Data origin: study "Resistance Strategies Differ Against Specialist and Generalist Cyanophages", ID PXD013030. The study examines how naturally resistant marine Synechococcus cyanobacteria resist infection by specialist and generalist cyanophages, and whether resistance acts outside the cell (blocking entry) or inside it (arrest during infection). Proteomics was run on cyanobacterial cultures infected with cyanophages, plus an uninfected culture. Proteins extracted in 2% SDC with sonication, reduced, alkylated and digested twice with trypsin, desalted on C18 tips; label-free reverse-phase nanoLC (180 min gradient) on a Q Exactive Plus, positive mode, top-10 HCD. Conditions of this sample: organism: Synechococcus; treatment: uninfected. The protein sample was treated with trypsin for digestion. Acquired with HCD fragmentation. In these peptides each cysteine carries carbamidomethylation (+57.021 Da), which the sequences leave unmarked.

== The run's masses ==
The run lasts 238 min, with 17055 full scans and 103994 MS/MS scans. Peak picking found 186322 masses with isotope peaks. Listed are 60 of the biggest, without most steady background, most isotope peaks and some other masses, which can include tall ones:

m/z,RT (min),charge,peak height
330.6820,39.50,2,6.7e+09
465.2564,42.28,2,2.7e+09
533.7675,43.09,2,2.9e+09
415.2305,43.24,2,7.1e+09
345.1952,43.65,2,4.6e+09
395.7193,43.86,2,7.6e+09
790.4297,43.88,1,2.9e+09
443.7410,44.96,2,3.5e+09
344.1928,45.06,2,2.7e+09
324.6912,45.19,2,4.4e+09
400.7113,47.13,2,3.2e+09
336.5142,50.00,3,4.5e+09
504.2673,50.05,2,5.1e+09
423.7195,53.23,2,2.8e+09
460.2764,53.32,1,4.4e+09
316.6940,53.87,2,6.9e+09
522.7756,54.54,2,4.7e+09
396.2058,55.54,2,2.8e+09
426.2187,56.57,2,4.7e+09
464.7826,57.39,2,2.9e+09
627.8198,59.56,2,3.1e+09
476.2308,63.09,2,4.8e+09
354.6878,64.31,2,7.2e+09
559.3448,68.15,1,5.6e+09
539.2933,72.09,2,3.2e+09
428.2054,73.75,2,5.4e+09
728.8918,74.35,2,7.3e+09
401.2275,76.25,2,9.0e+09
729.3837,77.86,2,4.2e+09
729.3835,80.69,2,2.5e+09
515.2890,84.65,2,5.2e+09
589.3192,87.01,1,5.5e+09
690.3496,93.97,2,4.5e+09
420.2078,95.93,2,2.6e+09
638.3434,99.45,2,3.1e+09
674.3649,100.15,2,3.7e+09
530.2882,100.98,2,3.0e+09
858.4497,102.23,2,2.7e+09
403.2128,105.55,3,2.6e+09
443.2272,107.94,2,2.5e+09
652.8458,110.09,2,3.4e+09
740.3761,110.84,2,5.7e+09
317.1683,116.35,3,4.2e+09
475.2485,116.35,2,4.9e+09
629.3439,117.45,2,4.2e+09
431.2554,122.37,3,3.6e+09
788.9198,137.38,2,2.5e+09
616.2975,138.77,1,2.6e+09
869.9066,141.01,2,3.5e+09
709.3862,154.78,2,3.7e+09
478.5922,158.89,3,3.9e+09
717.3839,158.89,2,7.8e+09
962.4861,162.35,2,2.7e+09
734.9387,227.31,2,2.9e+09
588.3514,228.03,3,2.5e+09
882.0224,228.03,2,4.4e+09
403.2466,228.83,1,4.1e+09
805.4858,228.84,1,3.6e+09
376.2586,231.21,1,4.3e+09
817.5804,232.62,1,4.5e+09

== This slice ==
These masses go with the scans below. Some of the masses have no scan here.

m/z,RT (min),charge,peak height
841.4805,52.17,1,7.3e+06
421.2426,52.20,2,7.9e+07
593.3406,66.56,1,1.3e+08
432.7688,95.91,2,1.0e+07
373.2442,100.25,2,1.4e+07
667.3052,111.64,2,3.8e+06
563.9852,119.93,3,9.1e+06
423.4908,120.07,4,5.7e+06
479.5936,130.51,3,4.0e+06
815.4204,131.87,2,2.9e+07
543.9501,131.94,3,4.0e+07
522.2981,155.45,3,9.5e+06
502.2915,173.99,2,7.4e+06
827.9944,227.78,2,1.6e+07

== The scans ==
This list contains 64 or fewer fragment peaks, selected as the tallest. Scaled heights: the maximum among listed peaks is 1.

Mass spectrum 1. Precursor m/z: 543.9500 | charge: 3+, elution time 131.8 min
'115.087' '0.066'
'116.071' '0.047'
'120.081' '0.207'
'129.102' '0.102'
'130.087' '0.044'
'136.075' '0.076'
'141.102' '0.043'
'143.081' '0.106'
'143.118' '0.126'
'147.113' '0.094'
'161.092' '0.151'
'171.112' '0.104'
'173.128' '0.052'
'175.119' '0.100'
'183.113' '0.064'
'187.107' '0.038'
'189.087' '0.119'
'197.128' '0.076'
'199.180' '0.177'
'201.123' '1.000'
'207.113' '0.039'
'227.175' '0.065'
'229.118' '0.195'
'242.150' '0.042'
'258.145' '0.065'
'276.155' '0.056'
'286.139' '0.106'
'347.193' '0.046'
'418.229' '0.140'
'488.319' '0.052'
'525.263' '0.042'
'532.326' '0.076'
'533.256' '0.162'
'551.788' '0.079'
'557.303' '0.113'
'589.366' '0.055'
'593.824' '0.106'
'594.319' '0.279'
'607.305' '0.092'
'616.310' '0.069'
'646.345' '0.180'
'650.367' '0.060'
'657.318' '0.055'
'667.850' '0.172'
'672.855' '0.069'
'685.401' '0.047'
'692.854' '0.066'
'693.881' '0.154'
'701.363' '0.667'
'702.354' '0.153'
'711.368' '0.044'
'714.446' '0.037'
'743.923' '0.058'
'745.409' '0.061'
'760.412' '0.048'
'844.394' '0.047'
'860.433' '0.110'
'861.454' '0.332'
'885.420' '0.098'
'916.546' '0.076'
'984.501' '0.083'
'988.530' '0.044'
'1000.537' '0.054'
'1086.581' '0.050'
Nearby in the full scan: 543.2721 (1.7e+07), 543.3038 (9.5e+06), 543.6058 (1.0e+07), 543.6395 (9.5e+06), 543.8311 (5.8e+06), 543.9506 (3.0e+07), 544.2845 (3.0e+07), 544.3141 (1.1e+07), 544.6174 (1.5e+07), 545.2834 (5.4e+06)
Sequence: DLGLENKDVLDAAEK
Reliability: 0.99
Identified fragments:
201.12 a2
701.36 y13^2+
229.12 b2
646.35 y6
533.26 y5
418.23 y4
143.12 internal-LG-28
860.43 y8
143.08 internal-AA
286.14 b3
171.11 internal-LG
129.10 y1-18
147.11 y1
607.31 y11-18^2+
984.50 b9
551.79 y10^2+
616.31 y11^2+
672.86 y12^2+
115.09 internal-AA-28
692.85 y13-17^2+
258.15 a3
745.41 y7
276.16 y2
347.19 y3
988.53 y9
130.09 y1-17

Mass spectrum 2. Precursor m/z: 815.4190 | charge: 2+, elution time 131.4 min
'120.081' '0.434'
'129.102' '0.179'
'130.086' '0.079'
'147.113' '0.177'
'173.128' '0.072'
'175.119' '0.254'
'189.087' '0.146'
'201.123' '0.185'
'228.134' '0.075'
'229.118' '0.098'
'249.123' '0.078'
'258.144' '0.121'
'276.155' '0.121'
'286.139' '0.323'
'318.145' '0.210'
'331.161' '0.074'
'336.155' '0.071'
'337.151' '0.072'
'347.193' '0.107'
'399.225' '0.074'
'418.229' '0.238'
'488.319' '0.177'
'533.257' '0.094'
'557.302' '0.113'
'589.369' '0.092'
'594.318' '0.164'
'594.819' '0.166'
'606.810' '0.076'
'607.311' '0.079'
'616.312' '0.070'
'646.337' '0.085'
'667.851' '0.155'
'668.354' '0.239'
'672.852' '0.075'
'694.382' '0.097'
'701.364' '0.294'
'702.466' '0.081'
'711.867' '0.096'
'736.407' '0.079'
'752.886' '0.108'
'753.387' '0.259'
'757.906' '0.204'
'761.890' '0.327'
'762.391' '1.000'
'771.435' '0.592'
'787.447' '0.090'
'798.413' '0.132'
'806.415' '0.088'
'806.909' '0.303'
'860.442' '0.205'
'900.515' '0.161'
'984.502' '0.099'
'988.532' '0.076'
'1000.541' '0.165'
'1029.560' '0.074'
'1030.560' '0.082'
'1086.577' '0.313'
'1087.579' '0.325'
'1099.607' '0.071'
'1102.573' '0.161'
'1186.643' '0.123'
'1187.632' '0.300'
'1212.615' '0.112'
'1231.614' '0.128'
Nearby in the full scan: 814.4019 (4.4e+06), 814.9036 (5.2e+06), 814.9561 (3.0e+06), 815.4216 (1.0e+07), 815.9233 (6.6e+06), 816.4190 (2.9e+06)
The same neutral mass as scan 1, at another charge and at about the same time. Shared peaks include that scan's y4, y5, y6, y8, y9, y11^2+, y12^2+ and y13^2+.
Sequence: DLGLENKDVLDAAEK
Reliability: 0.99
Identified fragments:
286.14 b3
806.91 parent-17^2+
701.36 y13^2+
418.23 y4
860.44 y8
757.91 y14^2+
201.12 a2
129.10 y1-18
147.11 y1
1102.57 y10
1231.61 y11
258.14 a3
276.16 y2
1212.62 b11
347.19 y3
984.50 b9
229.12 b2
533.26 y5
806.42 parent-18^2+
646.34 y6
607.31 y11-18^2+
130.09 y1-17
606.81 b11^2+
988.53 y9
672.85 y12^2+
399.23 b4
616.31 y11^2+

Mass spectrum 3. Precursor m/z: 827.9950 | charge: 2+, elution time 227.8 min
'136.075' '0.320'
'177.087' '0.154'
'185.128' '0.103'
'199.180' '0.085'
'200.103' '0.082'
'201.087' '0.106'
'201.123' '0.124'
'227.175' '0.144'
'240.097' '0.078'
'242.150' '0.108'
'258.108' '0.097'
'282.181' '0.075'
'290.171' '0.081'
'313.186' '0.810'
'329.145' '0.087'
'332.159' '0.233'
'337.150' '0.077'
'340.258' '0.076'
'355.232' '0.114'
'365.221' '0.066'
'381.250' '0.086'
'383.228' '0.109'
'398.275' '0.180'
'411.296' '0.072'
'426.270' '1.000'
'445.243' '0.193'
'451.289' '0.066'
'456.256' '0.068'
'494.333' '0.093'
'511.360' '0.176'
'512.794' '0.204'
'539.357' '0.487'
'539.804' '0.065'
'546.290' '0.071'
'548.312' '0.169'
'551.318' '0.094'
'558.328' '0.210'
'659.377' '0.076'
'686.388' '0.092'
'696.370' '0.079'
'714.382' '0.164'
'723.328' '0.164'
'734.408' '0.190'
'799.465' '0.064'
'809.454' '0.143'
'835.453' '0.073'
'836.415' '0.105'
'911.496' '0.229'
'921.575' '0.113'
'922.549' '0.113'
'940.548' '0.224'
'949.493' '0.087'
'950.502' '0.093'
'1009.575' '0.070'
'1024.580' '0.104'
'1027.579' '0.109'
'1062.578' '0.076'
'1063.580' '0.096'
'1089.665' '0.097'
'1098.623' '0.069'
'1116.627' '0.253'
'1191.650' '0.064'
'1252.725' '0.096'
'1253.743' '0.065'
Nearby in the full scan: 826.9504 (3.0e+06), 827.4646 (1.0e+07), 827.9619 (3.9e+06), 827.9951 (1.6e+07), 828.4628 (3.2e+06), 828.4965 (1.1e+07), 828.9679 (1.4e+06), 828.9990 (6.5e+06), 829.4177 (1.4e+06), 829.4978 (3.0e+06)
Sequence: IAQLIPLATPAYLLSA
Reliability: 0.99
Identified fragments:
426.27 b4
313.19 b3
539.36 b5
136.08 immonium Y
1116.63 y11
332.16 internal-PAY
558.33 internal-PAYLL
445.24 internal-PAYL
734.41 y7
398.28 a4
511.36 a5
548.31 y5-18
177.09 y2
227.18 internal-LI
201.12 internal-LS
355.23 internal-QLI
921.58 b9
383.23 internal-PLAT
242.15 internal-QL
185.13 b2
1089.67 b11
1252.73 b12
551.32 internal-PLATPA
199.18 internal-LI-28
200.10 internal-AQ
290.17 y3
282.18 internal-PLA
835.45 y8
1098.62 y11-18

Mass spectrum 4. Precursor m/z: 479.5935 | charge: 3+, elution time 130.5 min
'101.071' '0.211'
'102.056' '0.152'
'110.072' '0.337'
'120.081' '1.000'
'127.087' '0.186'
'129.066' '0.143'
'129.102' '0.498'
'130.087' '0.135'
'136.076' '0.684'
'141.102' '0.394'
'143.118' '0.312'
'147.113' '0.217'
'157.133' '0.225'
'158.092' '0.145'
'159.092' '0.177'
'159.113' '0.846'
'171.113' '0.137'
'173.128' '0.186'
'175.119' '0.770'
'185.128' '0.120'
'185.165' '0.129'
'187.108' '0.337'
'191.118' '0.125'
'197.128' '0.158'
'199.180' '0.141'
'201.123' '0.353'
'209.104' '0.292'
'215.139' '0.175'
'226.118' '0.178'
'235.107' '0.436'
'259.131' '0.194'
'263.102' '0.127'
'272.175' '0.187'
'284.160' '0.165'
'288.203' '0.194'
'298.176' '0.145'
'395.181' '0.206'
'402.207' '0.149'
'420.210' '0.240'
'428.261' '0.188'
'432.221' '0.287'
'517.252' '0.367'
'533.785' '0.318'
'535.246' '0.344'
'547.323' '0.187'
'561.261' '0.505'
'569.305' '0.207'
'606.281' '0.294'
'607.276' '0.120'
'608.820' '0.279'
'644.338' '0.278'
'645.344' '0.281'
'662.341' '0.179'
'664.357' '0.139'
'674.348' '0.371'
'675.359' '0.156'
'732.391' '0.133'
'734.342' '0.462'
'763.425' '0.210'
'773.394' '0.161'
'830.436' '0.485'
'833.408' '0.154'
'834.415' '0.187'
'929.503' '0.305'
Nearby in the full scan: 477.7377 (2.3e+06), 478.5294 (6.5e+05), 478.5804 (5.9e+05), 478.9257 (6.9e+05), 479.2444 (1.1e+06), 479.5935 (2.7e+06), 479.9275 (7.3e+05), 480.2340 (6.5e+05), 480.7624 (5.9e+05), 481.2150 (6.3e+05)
Sequence: LWAHVGVLEQER
Reliability: 0.99
Identified fragments:
175.12 y1
561.26 y4
830.44 y7
674.35 y5
110.07 immonium H
533.79 y9^2+
929.50 y8
432.22 y3
101.07 immonium Q
763.43 b7
569.31 y10^2+
395.18 internal-WAH
272.18 a2
662.34 y11^2+
159.09 immonium W
102.06 immonium E
158.09 y1-17
664.36 b6
Another precursor seems to contribute: SVITTVVGAADSASR [z=3] - b2 187.11, y5 535.25, y6 606.28, y8 734.34, y9 833.41

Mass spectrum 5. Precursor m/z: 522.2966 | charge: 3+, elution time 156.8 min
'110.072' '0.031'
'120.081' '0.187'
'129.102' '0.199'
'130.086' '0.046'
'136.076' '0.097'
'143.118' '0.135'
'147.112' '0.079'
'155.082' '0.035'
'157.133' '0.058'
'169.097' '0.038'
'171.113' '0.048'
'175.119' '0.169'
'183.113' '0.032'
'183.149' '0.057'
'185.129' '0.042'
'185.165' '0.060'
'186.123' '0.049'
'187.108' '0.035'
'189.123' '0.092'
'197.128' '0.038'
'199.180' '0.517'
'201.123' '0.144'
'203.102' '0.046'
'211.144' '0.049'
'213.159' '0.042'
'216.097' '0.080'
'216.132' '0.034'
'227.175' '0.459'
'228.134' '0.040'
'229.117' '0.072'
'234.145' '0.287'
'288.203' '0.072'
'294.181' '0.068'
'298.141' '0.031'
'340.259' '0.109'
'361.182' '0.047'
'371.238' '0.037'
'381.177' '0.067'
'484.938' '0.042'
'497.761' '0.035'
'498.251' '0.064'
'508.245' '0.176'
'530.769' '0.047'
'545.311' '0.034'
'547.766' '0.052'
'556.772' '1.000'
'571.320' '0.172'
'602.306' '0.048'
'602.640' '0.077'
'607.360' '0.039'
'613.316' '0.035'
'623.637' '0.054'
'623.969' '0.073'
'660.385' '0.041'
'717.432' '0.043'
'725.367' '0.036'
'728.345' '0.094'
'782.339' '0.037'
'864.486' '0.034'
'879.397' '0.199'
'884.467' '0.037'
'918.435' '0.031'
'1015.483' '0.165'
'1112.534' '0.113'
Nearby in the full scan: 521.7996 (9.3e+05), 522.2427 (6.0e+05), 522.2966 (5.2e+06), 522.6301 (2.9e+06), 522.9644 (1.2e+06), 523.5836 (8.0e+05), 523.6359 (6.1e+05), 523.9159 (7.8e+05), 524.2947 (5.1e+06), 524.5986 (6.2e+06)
Sequence: ILLLPPGEHFVDSK
Reliability: 0.99
Identified fragments:
556.77 y10^2+
199.18 a2
227.18 b2
234.15 y2
129.10 y1-18
120.08 immonium F
508.25 y9^2+
1015.48 y9
1112.53 y10
340.26 b3
147.11 y1
381.18 internal-PPGE
183.15 internal-LP-28
547.77 y10-18^2+
211.14 internal-LP
130.09 y1-17
155.08 internal-PG
613.32 y11^2+
216.13 y2-18
110.07 immonium H
918.44 y8

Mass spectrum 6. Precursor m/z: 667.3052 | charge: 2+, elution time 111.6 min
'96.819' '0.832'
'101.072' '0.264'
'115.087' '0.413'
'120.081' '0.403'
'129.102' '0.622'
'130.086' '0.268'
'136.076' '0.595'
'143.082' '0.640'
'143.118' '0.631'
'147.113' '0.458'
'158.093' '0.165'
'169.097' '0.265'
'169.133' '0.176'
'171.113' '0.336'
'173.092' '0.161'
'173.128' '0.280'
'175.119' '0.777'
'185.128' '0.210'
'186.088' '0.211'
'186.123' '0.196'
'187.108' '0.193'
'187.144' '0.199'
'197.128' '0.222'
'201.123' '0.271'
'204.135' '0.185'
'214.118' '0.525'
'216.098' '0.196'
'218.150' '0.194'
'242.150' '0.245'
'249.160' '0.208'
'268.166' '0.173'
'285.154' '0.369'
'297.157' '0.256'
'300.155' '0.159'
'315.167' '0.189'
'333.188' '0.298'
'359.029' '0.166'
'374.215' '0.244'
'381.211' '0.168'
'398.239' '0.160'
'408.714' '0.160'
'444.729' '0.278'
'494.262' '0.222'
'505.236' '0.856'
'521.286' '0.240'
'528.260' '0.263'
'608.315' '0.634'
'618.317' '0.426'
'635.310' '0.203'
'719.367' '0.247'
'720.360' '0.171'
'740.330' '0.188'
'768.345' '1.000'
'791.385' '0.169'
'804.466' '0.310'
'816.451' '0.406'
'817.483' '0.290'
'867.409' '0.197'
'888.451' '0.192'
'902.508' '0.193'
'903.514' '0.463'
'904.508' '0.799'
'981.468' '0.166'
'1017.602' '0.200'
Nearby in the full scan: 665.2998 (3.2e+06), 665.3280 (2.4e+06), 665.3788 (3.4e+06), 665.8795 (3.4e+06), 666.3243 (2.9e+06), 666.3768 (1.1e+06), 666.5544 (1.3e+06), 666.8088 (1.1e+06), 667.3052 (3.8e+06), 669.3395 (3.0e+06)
Sequence: no reliable match
Several fragments fit a peptide of similar m/z: AAAALQSQSTSNVCSFAQR [z=3] - b2 143.08, y1 175.12, b3 214.12, b4 285.15, y3 374.22, b5 398.24, y4 521.29, y5 608.32, y6 768.35, y7 867.41

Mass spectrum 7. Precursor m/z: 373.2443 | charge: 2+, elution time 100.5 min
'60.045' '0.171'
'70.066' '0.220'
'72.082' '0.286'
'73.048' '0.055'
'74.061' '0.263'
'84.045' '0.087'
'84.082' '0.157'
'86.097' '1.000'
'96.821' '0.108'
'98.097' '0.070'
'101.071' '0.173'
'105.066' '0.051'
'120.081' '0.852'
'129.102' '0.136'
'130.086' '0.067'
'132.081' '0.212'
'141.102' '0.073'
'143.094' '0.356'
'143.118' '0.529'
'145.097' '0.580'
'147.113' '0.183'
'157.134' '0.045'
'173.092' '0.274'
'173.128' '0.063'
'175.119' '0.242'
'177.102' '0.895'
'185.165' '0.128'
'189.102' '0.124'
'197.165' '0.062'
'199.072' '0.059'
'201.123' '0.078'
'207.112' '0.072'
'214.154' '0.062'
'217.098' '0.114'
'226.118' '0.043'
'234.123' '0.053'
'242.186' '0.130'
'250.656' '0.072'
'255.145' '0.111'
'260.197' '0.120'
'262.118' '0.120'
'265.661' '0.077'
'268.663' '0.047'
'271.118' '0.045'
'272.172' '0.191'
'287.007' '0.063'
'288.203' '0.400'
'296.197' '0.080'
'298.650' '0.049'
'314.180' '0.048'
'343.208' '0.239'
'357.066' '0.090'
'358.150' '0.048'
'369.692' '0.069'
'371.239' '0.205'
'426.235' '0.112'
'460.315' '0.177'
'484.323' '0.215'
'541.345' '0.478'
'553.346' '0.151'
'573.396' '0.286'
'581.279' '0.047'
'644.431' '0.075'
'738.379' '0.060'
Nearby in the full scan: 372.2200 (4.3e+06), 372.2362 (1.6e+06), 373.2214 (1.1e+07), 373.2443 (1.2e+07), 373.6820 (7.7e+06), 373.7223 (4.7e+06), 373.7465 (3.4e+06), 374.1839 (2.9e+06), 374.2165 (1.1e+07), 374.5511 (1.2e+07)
Sequence: TAISLLK
Reliability: 0.98
Identified fragments:
86.10 immonium L/I
145.10 a2
573.40 y5
173.09 b2
74.06 a1
147.11 y1
460.32 y4
60.05 immonium S
84.08 immonium K-17
129.10 y1-18
242.19 y2-18
260.20 y2
644.43 y6
130.09 y1-17

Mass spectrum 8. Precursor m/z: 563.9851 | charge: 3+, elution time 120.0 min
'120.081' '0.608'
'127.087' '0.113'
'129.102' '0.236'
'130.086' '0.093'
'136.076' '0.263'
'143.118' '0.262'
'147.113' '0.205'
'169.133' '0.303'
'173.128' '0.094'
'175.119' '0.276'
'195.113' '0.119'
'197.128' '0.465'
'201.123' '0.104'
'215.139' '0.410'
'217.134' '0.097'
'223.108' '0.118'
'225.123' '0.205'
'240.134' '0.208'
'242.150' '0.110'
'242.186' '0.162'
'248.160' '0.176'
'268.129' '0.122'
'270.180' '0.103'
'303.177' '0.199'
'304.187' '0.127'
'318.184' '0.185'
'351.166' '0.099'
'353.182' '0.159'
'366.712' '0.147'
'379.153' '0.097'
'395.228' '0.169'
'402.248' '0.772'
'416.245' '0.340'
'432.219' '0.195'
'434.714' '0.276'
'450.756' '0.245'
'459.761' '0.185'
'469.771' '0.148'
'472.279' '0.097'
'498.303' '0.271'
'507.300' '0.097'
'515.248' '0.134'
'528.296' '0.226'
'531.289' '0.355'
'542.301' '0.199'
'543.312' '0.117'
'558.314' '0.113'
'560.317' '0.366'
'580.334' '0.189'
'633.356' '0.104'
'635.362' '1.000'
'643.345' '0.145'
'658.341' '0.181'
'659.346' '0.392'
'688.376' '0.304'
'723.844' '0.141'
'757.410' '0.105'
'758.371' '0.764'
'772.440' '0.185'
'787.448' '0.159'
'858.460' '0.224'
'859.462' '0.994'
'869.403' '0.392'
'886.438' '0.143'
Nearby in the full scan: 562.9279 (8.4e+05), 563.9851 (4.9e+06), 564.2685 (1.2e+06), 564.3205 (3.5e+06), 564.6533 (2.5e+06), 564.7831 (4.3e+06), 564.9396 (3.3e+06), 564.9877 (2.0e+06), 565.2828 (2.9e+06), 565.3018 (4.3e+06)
Sequence: LRLDHPVSLQVEAGR
Reliability: 0.99
Identified fragments:
635.36 b5
859.46 y8
659.35 y6
531.29 y5
416.25 b7^2+
175.12 y1
498.30 b4
450.76 b8-18^2+
528.30 y10^2+
303.18 y3
432.22 y4
580.33 b10^2+
459.76 b8^2+
318.18 b5^2+
366.71 b6^2+
127.09 b2-17^2+
558.31 parent-17^3+
507.30 b9-18^2+

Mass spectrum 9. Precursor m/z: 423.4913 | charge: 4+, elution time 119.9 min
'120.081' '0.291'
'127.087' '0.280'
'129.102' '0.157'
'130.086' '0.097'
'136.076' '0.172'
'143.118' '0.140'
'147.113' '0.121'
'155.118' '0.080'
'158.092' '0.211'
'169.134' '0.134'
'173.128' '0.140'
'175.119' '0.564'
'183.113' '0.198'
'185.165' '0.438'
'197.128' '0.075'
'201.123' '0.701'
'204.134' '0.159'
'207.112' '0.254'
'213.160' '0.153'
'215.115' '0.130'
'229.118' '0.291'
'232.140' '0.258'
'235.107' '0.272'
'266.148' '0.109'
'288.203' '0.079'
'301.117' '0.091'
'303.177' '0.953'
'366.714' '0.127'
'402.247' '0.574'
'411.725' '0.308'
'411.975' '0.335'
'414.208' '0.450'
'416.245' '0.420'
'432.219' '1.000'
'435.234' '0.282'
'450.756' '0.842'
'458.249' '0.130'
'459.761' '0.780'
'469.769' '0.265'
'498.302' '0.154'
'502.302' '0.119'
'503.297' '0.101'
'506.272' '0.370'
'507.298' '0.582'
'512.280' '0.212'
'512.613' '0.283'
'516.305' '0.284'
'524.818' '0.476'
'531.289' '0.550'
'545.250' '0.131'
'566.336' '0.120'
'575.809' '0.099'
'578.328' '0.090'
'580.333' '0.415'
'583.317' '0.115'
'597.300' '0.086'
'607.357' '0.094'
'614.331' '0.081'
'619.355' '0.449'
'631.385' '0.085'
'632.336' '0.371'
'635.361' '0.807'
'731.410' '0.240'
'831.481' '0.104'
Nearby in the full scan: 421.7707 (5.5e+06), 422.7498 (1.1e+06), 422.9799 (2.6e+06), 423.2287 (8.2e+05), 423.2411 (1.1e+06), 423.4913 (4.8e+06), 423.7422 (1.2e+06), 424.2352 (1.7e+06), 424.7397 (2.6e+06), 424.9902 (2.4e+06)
Sequence: LRLDHPVSLQVEAGR as its M+1 isotope
Reliability: 0.99
Identified fragments:
432.22 y4
303.18 y3
450.76 b8-18^2+
635.36 b5
459.76 b8^2+
201.12 internal-SL
507.30 b9-18^2+
175.12 y1
531.29 y5
414.21 y4-18
416.25 b7^2+
580.33 b10^2+
229.12 internal-LD
516.31 b9^2+
127.09 b2-17^2+
232.14 y2
158.09 y1-17
183.11 internal-SL-18
498.30 b4
173.13 internal-SL-28
169.13 internal-PV-28
215.12 y2-17
366.71 b6^2+
266.15 y5^2+
831.48 b7
197.13 internal-PV

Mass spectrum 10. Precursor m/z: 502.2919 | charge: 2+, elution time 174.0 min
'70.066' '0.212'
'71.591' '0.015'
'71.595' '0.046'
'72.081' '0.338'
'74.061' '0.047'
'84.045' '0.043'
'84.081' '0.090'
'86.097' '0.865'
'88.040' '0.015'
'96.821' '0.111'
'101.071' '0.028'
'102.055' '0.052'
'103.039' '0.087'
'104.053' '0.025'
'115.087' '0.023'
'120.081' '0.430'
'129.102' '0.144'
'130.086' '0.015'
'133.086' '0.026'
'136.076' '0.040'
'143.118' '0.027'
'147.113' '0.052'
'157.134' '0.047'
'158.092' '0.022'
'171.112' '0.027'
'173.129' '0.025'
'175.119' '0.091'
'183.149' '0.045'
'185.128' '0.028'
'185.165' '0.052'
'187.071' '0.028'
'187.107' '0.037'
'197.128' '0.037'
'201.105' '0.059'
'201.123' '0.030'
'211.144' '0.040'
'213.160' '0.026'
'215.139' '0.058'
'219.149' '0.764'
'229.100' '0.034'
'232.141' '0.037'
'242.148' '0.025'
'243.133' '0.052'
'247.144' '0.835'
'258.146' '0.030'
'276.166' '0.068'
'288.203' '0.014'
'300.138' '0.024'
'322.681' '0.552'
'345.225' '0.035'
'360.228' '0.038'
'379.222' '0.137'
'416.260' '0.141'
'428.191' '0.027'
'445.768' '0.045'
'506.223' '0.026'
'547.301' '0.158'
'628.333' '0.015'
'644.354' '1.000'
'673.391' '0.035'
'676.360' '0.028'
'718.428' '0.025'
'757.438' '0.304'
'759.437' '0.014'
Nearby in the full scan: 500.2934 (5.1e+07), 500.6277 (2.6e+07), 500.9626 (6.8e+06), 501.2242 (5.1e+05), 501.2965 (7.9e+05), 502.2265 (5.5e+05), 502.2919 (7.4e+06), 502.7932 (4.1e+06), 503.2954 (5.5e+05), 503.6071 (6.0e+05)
Sequence: FVLPMAIGR
Reliability: 0.99
Identified fragments:
644.35 y6
86.10 immonium L/I
247.14 b2
219.15 a2
322.68 y6^2+
120.08 immonium F
72.08 immonium V
757.44 y7
70.07 immonium P
547.30 y5
416.26 y4
379.22 y7^2+
175.12 y1
201.11 internal-PM-28
185.17 internal-VL-28
157.13 internal-AI-28
183.15 internal-LP-28
211.14 internal-LP
360.23 b3
232.14 y2
345.23 y3
229.10 internal-PM
185.13 internal-AI
171.11 internal-IG
143.12 internal-IG-28
213.16 internal-VL
242.15 internal-AIG
104.05 immonium M
300.14 internal-PMA
158.09 y1-17

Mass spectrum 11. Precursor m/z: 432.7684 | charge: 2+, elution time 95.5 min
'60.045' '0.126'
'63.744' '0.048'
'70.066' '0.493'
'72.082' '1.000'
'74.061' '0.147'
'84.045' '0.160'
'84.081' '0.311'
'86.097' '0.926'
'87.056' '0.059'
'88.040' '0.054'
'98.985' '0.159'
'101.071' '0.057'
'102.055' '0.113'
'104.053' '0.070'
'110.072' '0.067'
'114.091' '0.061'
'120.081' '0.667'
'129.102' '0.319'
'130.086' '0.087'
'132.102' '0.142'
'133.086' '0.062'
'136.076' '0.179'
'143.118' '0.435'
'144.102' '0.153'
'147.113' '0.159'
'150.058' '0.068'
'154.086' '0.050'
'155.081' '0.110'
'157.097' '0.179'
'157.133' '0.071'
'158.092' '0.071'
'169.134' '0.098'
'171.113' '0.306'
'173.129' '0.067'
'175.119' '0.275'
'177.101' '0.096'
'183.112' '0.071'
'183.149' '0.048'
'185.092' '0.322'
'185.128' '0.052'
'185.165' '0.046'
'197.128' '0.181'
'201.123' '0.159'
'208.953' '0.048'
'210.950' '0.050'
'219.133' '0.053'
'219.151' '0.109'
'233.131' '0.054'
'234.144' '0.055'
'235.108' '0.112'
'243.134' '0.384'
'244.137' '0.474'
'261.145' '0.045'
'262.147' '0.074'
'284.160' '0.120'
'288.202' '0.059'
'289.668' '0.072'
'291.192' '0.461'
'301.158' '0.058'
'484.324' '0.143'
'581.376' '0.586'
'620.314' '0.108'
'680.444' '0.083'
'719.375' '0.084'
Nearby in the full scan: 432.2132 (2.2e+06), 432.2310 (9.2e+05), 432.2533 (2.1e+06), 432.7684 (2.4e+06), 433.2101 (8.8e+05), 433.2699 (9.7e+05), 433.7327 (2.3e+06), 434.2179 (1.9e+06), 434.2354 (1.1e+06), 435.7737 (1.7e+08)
Sequence: SPVPPVLR
Reliability: 0.95
Identified fragments:
72.08 immonium V
86.10 immonium L/I
581.38 y5
70.07 immonium P
291.19 y5^2+
185.09 b2
175.12 y1
197.13 internal-PV
157.10 a2
484.32 y4
60.05 a1
284.16 b3
169.13 internal-PV-28
680.44 y6
158.09 y1-17
288.20 y2

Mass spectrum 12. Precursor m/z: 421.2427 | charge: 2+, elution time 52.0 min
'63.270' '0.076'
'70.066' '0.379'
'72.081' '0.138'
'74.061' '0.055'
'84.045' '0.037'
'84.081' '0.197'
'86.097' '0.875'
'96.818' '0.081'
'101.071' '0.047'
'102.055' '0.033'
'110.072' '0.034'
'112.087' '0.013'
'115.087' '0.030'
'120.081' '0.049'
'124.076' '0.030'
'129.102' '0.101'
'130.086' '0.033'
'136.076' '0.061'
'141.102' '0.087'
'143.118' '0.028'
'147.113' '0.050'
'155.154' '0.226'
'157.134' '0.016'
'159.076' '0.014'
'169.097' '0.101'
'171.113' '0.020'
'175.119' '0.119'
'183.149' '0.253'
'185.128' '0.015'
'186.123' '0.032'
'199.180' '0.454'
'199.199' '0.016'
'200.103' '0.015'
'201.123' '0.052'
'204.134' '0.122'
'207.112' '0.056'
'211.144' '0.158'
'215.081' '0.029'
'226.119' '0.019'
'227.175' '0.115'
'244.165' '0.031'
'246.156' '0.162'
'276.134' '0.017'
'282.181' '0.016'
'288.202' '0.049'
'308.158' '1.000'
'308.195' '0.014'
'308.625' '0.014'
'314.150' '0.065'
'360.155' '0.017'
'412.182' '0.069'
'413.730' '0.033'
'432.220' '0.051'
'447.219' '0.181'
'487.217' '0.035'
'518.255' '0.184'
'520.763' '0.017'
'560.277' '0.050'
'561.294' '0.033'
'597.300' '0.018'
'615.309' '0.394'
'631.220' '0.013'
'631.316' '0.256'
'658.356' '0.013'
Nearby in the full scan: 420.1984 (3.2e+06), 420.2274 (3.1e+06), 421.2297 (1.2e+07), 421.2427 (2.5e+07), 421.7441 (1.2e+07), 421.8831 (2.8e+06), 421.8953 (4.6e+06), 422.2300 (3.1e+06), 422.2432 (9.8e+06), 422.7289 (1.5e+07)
Sequence: LLPAGGEGK
Reliability: 0.99
Identified fragments:
308.16 y7^2+
86.10 immonium L/I
199.18 a2
615.31 y7
70.07 immonium P
183.15 internal-LP-28
84.08 immonium K-17
518.26 y6
447.22 y5
211.14 internal-LP
204.13 y2
227.18 b2
129.10 y1-18
169.10 internal-PA
141.10 internal-PA-28
412.18 internal-PAGGE
147.11 y1
84.05 immonium E-18
102.06 immonium E
130.09 y1-17
186.12 y2-18
226.12 internal-PAG
597.30 y7-18
282.18 internal-LPA

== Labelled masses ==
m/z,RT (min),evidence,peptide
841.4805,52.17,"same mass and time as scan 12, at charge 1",LLPAGGEGK
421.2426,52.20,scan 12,LLPAGGEGK
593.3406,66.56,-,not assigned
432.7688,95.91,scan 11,SPVPPVLR
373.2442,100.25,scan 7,TAISLLK
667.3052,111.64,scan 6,not assigned
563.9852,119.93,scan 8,LRLDHPVSLQVEAGR
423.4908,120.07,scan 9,LRLDHPVSLQVEAGR as its M+1 isotope
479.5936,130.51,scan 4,LWAHVGVLEQER
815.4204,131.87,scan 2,DLGLENKDVLDAAEK
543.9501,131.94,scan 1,DLGLENKDVLDAAEK
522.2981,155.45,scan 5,ILLLPPGEHFVDSK
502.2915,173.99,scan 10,FVLPMAIGR
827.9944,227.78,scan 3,IAQLIPLATPAYLLSA